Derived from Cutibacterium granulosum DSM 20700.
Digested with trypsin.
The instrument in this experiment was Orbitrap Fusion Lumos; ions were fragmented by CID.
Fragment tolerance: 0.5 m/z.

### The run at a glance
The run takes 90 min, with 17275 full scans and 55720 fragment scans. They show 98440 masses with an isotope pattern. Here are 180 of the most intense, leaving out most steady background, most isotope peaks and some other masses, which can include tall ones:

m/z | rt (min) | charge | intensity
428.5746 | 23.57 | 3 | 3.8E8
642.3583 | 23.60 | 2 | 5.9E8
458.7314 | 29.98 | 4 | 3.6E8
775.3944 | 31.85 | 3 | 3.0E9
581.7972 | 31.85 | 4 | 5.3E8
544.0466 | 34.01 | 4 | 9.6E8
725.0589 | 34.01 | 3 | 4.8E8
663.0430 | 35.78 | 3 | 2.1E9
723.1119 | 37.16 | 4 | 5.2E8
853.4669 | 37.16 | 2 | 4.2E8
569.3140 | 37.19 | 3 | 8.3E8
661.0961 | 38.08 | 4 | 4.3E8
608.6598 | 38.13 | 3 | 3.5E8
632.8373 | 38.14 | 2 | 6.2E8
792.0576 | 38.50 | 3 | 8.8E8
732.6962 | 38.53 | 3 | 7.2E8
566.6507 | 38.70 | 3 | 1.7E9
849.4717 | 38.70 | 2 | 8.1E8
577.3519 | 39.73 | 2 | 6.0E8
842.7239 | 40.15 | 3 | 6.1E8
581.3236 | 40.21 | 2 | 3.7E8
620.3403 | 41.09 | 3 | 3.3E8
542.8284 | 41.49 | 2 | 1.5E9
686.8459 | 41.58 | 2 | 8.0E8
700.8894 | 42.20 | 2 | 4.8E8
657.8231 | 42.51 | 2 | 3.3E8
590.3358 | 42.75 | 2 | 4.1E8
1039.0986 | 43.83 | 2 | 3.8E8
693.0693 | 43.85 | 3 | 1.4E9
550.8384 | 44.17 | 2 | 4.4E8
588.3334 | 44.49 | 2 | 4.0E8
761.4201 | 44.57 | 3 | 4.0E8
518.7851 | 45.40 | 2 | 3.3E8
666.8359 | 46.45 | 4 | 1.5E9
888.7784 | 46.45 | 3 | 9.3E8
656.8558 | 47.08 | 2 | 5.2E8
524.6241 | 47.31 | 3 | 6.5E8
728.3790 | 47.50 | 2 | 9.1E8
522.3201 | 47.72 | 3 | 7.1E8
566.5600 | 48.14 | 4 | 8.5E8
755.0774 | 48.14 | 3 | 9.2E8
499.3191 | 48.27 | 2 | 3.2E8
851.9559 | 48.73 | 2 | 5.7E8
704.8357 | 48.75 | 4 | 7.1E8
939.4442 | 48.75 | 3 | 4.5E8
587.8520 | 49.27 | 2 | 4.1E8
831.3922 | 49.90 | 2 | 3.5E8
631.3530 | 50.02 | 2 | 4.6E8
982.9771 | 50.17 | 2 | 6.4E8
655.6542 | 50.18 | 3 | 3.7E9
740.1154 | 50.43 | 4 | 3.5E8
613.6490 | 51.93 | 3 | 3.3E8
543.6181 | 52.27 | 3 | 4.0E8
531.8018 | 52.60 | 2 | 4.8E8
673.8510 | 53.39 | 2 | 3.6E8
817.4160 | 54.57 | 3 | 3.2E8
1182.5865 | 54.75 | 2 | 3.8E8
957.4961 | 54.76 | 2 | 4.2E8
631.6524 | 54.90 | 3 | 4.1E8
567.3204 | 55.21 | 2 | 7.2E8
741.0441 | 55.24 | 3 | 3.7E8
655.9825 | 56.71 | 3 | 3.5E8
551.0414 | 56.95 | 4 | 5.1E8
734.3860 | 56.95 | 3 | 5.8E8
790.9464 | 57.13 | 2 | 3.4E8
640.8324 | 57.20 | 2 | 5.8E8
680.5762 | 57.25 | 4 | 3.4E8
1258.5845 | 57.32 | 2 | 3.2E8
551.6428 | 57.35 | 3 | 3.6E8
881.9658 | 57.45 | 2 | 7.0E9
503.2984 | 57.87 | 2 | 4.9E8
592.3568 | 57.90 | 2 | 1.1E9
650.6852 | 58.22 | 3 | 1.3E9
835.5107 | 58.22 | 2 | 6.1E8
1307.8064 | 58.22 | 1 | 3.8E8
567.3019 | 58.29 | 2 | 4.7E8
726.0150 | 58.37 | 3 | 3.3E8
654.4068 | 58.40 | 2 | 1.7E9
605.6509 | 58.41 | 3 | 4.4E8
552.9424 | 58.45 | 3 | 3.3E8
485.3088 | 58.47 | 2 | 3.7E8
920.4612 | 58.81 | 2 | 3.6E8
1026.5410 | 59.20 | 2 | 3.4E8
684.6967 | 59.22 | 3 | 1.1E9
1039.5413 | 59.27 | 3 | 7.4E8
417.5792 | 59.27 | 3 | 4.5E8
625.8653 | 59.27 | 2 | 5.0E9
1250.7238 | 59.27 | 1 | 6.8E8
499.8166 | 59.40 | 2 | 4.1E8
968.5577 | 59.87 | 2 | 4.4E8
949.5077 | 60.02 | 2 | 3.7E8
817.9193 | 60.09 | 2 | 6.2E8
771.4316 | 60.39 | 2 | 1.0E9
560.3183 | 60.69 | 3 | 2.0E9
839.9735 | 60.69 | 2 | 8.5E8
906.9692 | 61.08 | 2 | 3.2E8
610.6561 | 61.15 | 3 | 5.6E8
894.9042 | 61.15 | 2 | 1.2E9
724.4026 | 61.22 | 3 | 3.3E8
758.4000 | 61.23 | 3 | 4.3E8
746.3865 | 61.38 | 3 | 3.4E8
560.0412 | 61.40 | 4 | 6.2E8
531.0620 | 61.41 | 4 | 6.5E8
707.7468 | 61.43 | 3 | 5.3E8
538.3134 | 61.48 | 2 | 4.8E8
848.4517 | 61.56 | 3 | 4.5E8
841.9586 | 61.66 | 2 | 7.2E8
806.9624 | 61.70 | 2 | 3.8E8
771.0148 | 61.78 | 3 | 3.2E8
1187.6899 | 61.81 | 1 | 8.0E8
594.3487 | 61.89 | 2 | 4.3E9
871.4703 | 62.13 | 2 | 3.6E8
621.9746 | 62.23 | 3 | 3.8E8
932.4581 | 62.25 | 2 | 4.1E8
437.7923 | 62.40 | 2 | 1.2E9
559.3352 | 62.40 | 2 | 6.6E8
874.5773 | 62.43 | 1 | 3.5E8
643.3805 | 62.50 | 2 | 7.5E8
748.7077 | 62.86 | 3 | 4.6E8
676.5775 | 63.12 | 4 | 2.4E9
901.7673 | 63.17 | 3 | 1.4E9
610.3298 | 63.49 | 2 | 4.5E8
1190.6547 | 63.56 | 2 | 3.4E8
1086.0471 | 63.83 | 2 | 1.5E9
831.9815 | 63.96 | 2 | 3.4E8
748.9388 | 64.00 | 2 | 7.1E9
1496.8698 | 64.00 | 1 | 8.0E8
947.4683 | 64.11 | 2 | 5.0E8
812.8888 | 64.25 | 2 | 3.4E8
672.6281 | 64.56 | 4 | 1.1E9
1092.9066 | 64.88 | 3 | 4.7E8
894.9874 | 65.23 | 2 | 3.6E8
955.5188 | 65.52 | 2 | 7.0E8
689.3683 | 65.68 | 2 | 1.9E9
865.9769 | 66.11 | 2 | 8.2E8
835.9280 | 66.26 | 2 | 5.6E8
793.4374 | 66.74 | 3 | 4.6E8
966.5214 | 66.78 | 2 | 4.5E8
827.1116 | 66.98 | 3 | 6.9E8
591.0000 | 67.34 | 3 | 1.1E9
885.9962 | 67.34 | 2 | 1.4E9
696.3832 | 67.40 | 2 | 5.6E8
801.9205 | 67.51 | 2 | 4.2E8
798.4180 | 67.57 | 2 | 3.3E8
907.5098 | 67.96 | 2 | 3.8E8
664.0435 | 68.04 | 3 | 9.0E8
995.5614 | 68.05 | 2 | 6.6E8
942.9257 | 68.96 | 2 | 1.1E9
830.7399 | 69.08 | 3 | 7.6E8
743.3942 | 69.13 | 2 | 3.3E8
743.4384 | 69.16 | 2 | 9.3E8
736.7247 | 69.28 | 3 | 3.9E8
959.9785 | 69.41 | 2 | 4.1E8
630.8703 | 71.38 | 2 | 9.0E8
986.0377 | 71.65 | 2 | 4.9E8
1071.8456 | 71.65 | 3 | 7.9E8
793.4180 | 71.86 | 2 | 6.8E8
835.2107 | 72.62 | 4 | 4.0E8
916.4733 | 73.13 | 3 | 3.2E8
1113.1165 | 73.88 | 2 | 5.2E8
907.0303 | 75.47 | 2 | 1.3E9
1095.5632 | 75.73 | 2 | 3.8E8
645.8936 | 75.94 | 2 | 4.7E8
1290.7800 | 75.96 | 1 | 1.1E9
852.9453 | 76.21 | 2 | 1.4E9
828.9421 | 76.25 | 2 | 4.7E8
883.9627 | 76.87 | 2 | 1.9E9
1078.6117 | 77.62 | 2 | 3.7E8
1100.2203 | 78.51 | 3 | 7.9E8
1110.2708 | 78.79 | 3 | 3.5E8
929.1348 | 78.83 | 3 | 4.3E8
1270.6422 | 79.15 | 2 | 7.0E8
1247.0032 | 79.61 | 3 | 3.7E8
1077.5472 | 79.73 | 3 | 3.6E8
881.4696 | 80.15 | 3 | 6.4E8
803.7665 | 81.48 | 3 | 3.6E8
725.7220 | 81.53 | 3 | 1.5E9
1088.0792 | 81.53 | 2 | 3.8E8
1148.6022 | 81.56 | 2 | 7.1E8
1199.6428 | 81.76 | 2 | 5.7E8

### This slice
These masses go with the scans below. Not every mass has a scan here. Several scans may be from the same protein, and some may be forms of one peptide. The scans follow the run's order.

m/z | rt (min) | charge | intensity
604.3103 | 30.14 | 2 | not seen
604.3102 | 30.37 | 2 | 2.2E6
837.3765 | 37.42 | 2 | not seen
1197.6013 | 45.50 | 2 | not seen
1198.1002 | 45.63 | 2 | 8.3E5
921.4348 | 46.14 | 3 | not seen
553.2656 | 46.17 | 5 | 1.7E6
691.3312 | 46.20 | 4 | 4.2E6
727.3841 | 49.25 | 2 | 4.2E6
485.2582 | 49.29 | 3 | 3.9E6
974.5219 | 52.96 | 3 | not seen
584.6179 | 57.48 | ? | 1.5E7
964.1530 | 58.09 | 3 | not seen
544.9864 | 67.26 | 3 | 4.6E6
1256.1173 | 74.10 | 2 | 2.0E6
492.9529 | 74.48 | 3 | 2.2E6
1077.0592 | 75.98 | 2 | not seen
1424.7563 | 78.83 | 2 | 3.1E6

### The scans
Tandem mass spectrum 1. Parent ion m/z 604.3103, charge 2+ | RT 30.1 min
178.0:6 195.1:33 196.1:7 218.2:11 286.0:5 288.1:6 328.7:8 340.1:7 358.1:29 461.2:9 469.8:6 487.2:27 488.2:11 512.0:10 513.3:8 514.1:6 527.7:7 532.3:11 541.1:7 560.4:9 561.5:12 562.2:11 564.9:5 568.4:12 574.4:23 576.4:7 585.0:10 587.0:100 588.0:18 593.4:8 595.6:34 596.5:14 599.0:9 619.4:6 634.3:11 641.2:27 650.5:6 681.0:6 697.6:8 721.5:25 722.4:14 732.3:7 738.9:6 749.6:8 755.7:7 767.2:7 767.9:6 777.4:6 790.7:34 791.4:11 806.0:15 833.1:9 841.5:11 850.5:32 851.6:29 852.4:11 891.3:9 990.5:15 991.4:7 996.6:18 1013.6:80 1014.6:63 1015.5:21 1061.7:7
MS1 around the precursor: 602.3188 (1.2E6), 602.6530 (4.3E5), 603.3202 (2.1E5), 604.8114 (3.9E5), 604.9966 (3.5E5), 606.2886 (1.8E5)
Assignments: {"195.1": "b2+", "218.2": "y2+", "340.1": "b3-H2O+", "358.1": "b3+", "487.2": "b4+", "488.2": "b4+ isotope", "574.4": "y6+", "595.6": "precursor-H2O++", "634.3": "b5+", "721.5": "y7+", "722.4": "y7+ isotope", "850.5": "y8+", "891.3": "b8+", "990.5": "b9+", "991.4": "b9+ isotope", "996.6": "y9-NH3+", "1013.6": "y9+", "1014.6": "y9+ isotope", "1061.7": "b10+"}
Peptide call: GHYEFSVAVAK
Posterior probability: 99%
Competing matches: none close

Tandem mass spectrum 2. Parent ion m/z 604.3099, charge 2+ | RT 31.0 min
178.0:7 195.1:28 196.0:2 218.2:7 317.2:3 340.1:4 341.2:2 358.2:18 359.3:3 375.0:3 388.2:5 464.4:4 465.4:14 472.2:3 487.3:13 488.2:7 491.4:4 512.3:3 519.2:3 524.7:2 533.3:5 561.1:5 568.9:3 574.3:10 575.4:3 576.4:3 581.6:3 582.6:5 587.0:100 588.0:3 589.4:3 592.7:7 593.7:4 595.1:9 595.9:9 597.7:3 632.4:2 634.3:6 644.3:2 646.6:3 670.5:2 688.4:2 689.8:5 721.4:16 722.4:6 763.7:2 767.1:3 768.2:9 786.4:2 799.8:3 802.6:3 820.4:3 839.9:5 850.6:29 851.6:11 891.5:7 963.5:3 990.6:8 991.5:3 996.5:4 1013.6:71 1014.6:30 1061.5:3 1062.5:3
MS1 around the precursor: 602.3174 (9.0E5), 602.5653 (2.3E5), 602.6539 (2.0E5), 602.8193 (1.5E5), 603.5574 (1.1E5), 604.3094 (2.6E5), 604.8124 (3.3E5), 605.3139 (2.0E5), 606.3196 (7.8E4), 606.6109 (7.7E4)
The same precursor as scan 1. Recurring here: scan 1's b5+, b8+, b9+, b10+, y2+, y6+, y8+ and y9+.
Assignments: {"195.1": "b2+", "218.2": "y2+", "317.2": "y3+", "340.1": "b3-H2O+", "358.2": "b3+", "359.3": "b3+ isotope", "388.2": "y4+", "487.3": "b4+ or y5+", "574.3": "y6+", "575.4": "y6+ isotope", "595.1": "precursor-H2O++", "634.3": "b5+", "721.4": "y7+ or b6+", "820.4": "b7+", "850.6": "y8+", "851.6": "y8+ isotope", "891.5": "b8+", "990.6": "b9+", "991.5": "b9+ isotope", "996.5": "y9-NH3+", "1013.6": "y9+", "1014.6": "y9+ isotope", "1061.5": "b10+", "1062.5": "b10+ isotope"}
Peptide call: GHYEFSVAVAK
Posterior probability: 99%
Competing matches: none close

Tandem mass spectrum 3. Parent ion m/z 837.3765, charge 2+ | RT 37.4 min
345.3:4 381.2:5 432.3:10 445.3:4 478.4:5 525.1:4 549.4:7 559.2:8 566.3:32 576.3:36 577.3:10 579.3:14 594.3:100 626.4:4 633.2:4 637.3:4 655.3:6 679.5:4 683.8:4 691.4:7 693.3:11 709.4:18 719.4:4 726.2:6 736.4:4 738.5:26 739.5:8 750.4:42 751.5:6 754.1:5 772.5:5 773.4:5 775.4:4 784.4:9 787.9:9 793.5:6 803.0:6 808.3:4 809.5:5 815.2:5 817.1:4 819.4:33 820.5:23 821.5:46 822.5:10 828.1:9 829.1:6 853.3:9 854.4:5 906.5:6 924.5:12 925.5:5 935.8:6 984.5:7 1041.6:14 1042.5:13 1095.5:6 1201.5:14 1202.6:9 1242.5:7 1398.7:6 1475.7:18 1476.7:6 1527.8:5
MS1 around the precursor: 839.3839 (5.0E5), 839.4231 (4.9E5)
Assignments: {"432.3": "y4+", "445.3": "a5+", "579.3": "y5+", "633.2": "b6+", "693.3": "y6+", "738.5": "y14++", "750.4": "y7+", "751.5": "y7+ isotope", "787.9": "y15++", "821.5": "y8+", "822.5": "y8+ isotope", "853.3": "b8+", "854.4": "b8+ isotope", "906.5": "b9-H2O+", "924.5": "b9+", "925.5": "b9+ isotope", "984.5": "y9+", "1041.6": "y10+", "1095.5": "b11+", "1201.5": "y11+", "1202.6": "y11+ isotope", "1242.5": "b12+", "1398.7": "b14+", "1475.7": "y14+", "1476.7": "y14+ isotope"}
Peptide call: VVGGC[Carbamidomethyl]C[Carbamidomethyl]GYAGNFGVEK
Posterior probability: 99%
Competing matches: none close

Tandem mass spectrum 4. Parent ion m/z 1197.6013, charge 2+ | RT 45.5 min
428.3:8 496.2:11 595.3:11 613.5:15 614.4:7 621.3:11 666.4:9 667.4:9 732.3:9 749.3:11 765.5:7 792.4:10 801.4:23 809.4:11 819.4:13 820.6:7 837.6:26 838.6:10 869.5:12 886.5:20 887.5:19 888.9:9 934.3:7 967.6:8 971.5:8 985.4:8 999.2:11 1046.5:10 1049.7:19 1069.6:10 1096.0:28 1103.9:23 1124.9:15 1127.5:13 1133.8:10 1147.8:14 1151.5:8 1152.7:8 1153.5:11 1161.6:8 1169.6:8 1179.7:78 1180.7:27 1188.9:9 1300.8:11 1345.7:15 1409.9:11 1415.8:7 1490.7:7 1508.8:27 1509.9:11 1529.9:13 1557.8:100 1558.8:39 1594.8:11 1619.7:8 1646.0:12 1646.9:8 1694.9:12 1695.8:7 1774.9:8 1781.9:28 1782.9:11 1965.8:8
Assignments: {"595.3": "b6-H2O+", "613.5": "b6+", "614.4": "b6+ isotope", "621.3": "y6+", "749.3": "y7+", "819.4": "b8-H2O+", "837.6": "b8+", "838.6": "b8+ isotope", "869.5": "y8-NH3+", "886.5": "y8+", "1049.7": "b10+", "1103.9": "y21++", "1124.9": "b22++", "1127.5": "y11+", "1188.9": "precursor-H2O++", "1345.7": "y13+", "1409.9": "b14+", "1490.7": "b15-H2O+", "1508.8": "b15+", "1509.9": "b15+ isotope", "1557.8": "y15+", "1558.8": "y15+ isotope", "1646.0": "b16+", "1646.9": "b16+ isotope", "1694.9": "y16+", "1695.8": "y16+ isotope", "1781.9": "y17+", "1782.9": "y17+ isotope"}
Peptide call: TSPLTLSHPDFAAAVHQC[Carbamidomethyl]TGVGK
Posterior probability: 99%
Competing matches: none close

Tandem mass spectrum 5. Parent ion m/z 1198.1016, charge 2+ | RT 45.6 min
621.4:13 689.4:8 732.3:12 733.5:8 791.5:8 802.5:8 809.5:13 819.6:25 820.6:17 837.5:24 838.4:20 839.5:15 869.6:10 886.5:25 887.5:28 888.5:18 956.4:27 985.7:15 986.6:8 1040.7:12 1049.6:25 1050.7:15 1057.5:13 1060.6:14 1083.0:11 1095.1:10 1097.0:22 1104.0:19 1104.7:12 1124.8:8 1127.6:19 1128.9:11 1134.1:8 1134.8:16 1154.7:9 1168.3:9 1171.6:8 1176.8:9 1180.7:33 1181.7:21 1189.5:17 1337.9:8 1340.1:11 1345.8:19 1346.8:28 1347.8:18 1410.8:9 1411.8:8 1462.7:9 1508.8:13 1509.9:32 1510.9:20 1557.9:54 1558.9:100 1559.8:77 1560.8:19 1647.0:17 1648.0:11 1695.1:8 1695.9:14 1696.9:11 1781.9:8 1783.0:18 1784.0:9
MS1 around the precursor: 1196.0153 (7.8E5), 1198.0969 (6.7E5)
Assignments: {"621.4": "y6+", "809.5": "a8+", "819.6": "b8-H2O+", "820.6": "b8-H2O+ isotope", "837.5": "b8+", "886.5": "y8+", "985.7": "y9+", "986.6": "y9+ isotope", "1049.6": "b10+", "1050.7": "b10+ isotope", "1124.8": "b22++", "1127.6": "y11+", "1345.8": "y13+", "1508.8": "b15+", "1557.9": "y15+", "1781.9": "y17+"}
Peptide call: TSPLTLSHPDFAAAVHQC[Carbamidomethyl]TGVGK via the M+1 peak
Posterior probability: 85%
Competing matches: TSPLTLSHPDFAAAVHQ[Deamidated]C[Carbamidomethyl]TGVGK, 5%
The 1 Da shift has two readings: isotope or deamidation.

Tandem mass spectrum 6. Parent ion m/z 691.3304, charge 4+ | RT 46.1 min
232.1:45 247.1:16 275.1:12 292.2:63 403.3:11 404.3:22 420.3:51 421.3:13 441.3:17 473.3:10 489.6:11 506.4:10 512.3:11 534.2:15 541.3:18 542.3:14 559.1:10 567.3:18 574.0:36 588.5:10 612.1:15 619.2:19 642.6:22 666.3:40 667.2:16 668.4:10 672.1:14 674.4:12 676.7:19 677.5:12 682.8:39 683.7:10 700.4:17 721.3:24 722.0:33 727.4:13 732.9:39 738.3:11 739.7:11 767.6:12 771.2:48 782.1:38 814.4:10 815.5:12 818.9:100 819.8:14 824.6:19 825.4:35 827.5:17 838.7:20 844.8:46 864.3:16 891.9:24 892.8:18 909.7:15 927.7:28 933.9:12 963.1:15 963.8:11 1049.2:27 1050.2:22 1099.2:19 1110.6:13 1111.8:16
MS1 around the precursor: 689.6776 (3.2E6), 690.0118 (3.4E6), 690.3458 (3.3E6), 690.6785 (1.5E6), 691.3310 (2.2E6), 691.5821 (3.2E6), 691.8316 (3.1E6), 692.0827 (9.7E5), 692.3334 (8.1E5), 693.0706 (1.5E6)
Assignments: {"232.1": "y2+", "292.2": "b2+", "403.3": "b3-NH3+", "404.3": "y4+", "420.3": "b3+", "421.3": "b3+ isotope", "473.3": "y9++", "541.3": "y5+", "567.3": "b4+", "574.0": "y12++", "612.1": "b11++", "642.6": "y13++ or y20+++", "666.3": "b5+ or y21+++", "721.3": "y15++", "727.4": "y7+", "732.9": "y23+++", "767.6": "b6+", "771.2": "y16++", "782.1": "y24+++", "814.4": "y8+", "827.5": "y17++", "838.7": "b7+ or b25-H2O+++", "844.8": "b25+++", "891.9": "y18++", "909.7": "b18++ or b8+", "927.7": "y19++", "963.1": "y20++", "1049.2": "y22++", "1111.8": "b22++"}
Peptide call: YKQFVTAAAELVASHGGSMSGEHGDGR
Posterior probability: 99%
Competing matches: none close

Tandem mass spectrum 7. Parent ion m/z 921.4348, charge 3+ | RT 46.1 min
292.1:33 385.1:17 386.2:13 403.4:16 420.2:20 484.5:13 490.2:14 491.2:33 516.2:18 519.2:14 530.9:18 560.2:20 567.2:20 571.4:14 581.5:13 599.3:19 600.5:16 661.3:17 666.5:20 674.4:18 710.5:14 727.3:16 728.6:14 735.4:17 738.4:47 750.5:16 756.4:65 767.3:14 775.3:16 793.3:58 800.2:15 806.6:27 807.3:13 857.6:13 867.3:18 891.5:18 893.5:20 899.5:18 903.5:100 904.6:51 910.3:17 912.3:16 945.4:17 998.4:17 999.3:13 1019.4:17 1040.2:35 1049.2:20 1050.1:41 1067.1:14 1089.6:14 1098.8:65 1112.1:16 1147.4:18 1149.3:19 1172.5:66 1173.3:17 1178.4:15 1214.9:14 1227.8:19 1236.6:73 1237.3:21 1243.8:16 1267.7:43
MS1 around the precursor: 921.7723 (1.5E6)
Same neutral mass as scan 6, at another charge and at about the same time. The peaks in common include that scan's b2+, b3+, b4+, b6+, y7+ and y22++.
Assignments: {"292.1": "b2+", "420.2": "b3+", "491.2": "b9++", "567.2": "b4+", "661.3": "b12++", "727.3": "y7+", "767.3": "b6+", "867.3": "y26+++", "945.4": "y9+", "998.4": "y21++", "1049.2": "y22++", "1089.6": "y11+ or y23-H2O++", "1098.8": "y23++", "1172.5": "y24++", "1236.6": "y25++"}
Peptide call: YKQFVTAAAELVASHGGSMSGEHGDGR
Posterior probability: 90%
Competing matches: none close

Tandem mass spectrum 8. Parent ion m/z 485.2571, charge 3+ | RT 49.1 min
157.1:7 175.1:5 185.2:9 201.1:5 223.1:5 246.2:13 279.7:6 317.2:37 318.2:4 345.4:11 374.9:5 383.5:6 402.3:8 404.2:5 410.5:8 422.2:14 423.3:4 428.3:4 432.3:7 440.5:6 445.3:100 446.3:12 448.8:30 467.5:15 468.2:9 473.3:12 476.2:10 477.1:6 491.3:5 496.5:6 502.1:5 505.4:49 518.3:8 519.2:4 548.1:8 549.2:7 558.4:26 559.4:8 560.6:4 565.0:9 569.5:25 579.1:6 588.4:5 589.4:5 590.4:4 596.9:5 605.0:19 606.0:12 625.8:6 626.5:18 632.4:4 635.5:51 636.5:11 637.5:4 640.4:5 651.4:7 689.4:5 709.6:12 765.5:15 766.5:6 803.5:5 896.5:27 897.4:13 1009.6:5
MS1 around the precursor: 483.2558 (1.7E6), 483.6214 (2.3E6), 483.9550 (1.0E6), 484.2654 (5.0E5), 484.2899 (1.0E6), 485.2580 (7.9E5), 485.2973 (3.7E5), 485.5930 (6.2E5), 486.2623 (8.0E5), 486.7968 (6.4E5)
Assignments: {"175.1": "y1+", "246.2": "y2+", "279.7": "y5++", "317.2": "y3+", "345.4": "y6++", "428.3": "y4-NH3+", "445.3": "y4+", "446.3": "y4+ isotope", "448.8": "b8++", "505.4": "b9++", "558.4": "y5+", "559.4": "y5+ isotope", "569.5": "b10++", "605.0": "b11++", "640.4": "b12++", "689.4": "y6+", "765.5": "b7+", "766.5": "b7+ isotope", "896.5": "b8+", "897.4": "b8+ isotope", "1009.6": "b9+"}
Peptide call: NVHTLAEMLQAAR
Posterior probability: 99%
Competing matches: none close

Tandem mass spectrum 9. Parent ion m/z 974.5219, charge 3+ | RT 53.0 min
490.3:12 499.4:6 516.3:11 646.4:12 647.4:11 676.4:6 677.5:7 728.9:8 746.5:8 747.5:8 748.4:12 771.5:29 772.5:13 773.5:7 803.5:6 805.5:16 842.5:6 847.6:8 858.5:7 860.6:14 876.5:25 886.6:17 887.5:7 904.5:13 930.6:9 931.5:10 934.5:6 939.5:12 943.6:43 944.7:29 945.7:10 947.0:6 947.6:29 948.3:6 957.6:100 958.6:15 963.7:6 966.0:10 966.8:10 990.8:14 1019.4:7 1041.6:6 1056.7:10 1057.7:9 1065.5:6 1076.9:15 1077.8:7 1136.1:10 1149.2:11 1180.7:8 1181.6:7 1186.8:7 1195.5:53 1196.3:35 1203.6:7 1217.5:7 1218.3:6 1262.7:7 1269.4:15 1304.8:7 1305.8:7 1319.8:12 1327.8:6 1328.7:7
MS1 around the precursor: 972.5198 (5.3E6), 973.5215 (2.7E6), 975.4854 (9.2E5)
Assignments: nothing assigned
Peptide call: unassigned

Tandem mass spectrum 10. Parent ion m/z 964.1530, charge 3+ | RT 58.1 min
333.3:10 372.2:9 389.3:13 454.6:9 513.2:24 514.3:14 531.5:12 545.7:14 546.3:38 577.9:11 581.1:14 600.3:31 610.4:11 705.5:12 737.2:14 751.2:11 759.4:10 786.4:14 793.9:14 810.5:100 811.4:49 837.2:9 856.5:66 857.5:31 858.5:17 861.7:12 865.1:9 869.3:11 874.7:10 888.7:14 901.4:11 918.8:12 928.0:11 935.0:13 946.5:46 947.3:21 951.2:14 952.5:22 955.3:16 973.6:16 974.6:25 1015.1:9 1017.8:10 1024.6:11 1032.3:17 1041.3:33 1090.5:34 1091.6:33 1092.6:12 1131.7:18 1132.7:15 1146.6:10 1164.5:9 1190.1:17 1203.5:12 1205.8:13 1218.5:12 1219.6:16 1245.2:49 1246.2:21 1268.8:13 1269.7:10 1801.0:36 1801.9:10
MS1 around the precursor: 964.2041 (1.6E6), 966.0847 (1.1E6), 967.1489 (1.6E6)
Assignments: {"513.2": "b4+", "531.5": "y4+", "546.3": "y9++", "610.4": "b5+", "737.2": "b13++", "759.4": "y6+", "856.5": "y7+", "857.5": "y7+ isotope", "861.7": "b7+", "918.8": "y24+++", "974.6": "b8+", "1090.5": "y9+", "1190.1": "y21++", "1205.8": "y10+", "1245.2": "b22++", "1801.0": "b16+", "1801.9": "b16+ isotope"}
Peptide call: HIFDPHNIMN[Deamidated]PGVLVDPHPVEENIR
Posterior probability: 45%
Competing matches: HIFDPHN[Deamidated]IMNPGVLVDPHPVEENIR, 30%
Localization is not certain.

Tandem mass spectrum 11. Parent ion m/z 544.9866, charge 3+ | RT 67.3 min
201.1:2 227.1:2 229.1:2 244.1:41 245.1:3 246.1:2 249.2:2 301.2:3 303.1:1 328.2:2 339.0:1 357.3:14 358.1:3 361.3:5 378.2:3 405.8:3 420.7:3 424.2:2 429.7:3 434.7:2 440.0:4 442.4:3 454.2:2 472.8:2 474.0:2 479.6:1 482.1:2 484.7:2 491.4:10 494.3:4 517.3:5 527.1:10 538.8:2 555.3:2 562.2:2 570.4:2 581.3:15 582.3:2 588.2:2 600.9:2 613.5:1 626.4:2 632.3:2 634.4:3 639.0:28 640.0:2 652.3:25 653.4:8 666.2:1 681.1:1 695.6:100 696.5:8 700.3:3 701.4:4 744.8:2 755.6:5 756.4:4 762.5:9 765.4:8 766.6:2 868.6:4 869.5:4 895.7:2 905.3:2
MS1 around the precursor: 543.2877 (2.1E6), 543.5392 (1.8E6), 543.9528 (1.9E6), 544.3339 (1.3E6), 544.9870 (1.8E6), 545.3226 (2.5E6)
Assignments: {"227.1": "y2-NH3+", "244.1": "y2+", "357.3": "y3+", "358.1": "y3+ isotope", "378.2": "b7++", "424.2": "b4-H2O+", "440.0": "y8++", "442.4": "b4+", "491.4": "b9++", "494.3": "y4+", "527.1": "b10++", "570.4": "b11++", "581.3": "y5+", "582.3": "y5+ isotope", "626.4": "b6+", "634.4": "y6-H2O+", "639.0": "b12++", "652.3": "y6+", "653.4": "y6+ isotope", "695.6": "b13++", "755.6": "b7+", "765.4": "y7+", "868.6": "b8+"}
Peptide call: RALTLAELLASHLPQ
Posterior probability: 99%
Competing matches: none close

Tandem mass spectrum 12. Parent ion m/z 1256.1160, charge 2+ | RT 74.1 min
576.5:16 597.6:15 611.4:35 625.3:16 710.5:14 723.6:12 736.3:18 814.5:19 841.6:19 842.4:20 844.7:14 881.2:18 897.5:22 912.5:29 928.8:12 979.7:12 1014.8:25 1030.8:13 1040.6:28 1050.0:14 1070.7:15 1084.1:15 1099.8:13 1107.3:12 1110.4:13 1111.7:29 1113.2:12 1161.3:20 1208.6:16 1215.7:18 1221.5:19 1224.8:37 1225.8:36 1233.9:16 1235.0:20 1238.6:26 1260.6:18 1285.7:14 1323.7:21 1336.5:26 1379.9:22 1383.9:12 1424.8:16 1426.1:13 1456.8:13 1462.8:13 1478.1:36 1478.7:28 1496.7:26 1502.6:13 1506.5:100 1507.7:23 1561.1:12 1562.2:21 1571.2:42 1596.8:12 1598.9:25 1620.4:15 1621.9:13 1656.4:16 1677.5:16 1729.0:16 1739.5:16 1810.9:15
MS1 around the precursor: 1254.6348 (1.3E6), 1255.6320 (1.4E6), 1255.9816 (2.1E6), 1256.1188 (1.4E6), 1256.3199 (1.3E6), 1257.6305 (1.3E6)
Assignments: nothing assigned
Peptide call: unassigned

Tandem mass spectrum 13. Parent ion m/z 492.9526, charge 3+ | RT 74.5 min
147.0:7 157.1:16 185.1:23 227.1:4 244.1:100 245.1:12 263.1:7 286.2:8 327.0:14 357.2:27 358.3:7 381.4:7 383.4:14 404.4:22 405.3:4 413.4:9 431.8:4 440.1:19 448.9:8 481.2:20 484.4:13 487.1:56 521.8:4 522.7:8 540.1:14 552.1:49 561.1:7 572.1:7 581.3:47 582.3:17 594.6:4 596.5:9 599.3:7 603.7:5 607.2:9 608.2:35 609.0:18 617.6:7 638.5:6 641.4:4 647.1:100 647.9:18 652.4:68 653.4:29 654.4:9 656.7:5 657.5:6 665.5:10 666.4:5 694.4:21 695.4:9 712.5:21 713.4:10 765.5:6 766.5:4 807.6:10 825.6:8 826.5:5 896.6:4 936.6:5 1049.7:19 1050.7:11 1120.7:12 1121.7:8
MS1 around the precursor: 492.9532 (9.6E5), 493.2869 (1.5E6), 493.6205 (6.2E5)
Relative to scan 11, the neutral mass is about 156.10 Da lighter. Recurring here: scan 11's y2+, y3+, y5+, y6+ and y7+. Shifted by that mass, divided by the ion's charge: scan 11's b4+ to 286.2 (b3+ here), b7+ to 599.3 (b6+ here), b8+ to 712.5 (b7+ here), b9++ to 413.4 (b8++ here), b10++ to 448.9 (b9++ here).
Assignments: {"147.0": "y1+", "157.1": "a2+", "185.1": "b2+", "227.1": "y2-NH3+", "244.1": "y2+", "286.2": "b3+", "357.2": "y3+", "358.3": "y3+ isotope", "383.4": "y7++", "404.4": "b8-H2O++", "413.4": "b8++", "440.1": "y8++ or b9-H2O++", "448.9": "b9++", "487.1": "precursor-H2O+++", "540.1": "y10++", "552.1": "b11-H2O++", "561.1": "b11++", "581.3": "y5+", "582.3": "y5+ isotope", "596.5": "y11++", "599.3": "b6+", "617.6": "b12++", "647.1": "y12++", "652.4": "y6+", "653.4": "y6+ isotope", "694.4": "b7-H2O+ or y13-H2O++", "712.5": "b7+", "713.4": "b7+ isotope", "765.5": "y7+", "825.6": "b8+", "826.5": "b8+ isotope", "896.6": "b9+", "1120.7": "b11+", "1121.7": "b11+ isotope"}
Peptide call: ALTLAELLASHLPQ
Posterior probability: 99%
Competing matches: none close

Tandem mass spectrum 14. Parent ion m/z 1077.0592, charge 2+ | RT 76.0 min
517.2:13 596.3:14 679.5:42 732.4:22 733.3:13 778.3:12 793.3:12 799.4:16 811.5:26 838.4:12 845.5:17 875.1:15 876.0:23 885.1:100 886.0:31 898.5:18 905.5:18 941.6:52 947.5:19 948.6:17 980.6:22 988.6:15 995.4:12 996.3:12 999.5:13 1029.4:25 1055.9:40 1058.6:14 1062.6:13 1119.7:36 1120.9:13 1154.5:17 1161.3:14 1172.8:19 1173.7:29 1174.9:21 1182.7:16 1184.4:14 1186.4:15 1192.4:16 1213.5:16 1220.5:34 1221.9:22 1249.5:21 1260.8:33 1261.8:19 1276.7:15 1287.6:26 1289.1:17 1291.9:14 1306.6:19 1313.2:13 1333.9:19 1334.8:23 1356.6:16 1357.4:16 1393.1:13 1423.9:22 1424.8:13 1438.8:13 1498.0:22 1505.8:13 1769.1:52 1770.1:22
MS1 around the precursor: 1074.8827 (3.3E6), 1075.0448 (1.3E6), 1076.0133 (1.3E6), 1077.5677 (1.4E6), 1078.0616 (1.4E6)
Assignments: {"885.1": "y16++", "941.6": "y17++", "980.6": "b9+", "1173.7": "y11+", "1174.9": "y11+ isotope", "1260.8": "y12+", "1261.8": "y12+ isotope", "1423.9": "y13+", "1424.8": "y13+ isotope", "1505.8": "b14+", "1769.1": "y16+", "1770.1": "y16+ isotope"}
Peptide call: SALLPTM[Oxidation]YSPEALDLFAGIK
Posterior probability: 45%
Competing matches: none close

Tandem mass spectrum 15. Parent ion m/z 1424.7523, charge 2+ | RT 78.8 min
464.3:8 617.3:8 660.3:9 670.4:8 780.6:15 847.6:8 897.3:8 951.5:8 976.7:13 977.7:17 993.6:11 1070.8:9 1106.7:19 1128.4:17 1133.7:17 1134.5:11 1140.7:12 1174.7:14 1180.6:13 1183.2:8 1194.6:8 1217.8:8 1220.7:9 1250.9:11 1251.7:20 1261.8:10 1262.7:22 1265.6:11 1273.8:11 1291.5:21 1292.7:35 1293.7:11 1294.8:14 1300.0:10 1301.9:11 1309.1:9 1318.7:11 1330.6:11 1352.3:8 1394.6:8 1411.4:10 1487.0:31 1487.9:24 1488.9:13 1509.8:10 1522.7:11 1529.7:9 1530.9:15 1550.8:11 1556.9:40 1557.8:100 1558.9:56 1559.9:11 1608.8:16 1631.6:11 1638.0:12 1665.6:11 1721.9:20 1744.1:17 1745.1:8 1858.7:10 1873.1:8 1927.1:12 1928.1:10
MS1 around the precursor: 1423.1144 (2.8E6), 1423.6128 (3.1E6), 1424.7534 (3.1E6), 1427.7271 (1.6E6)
Assignments: nothing assigned
Peptide call: unassigned

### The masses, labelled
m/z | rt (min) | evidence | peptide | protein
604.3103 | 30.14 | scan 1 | GHYEFSVAVAK | Oxidoreductase (A0A9X5LVD9)
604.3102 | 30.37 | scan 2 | GHYEFSVAVAK | Oxidoreductase (A0A9X5LVD9)
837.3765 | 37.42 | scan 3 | VVGGC[Carbamidomethyl]C[Carbamidomethyl]GYAGNFGVEK | Oxidoreductase (A0A9X5LVD9)
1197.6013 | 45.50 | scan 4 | TSPLTLSHPDFAAAVHQC[Carbamidomethyl]TGVGK | Oxidoreductase (A0A9X5LVD9)
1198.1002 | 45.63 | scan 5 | TSPLTLSHPDFAAAVHQC[Carbamidomethyl]TGVGK via the M+1 peak | Oxidoreductase (A0A9X5LVD9)
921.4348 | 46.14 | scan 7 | YKQFVTAAAELVASHGGSMSGEHGDGR | Oxidoreductase (A0A9X5LVD9)
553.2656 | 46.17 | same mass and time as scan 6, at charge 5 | YKQFVTAAAELVASHGGSMSGEHGDGR | Oxidoreductase (A0A9X5LVD9)
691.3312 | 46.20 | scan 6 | YKQFVTAAAELVASHGGSMSGEHGDGR | Oxidoreductase (A0A9X5LVD9)
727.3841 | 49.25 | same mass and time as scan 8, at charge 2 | NVHTLAEMLQAAR | Oxidoreductase (A0A9X5LVD9)
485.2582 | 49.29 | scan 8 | NVHTLAEMLQAAR | Oxidoreductase (A0A9X5LVD9)
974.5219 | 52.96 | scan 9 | unknown | -
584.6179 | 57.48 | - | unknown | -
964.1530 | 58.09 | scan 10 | HIFDPHNIMN[Deamidated]PGVLVDPHPVEENIR (only a guess) | Oxidoreductase (A0A9X5LVD9), if the peptide is right
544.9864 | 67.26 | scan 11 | RALTLAELLASHLPQ | Oxidoreductase (A0A9X5LVD9)
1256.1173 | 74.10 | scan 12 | unknown | -
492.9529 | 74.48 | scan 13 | ALTLAELLASHLPQ | Oxidoreductase (A0A9X5LVD9)
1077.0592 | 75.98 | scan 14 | SALLPTM[Oxidation]YSPEALDLFAGIK (only a guess) | Oxidoreductase (A0A9X5LVD9), if the peptide is right
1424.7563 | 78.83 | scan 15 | unknown | -

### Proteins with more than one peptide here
- Scans 1, 2, 3, 4, 5, 6, 7, 8, 11 and 13: 7 peptides of Oxidoreductase (L860_02650, A0A9X5LVD9). These scans cover residues 438-464, 517-539, 828-840, 881-907 and 941-955 of its 955 residues. Scans 10 and 14 may belong here too.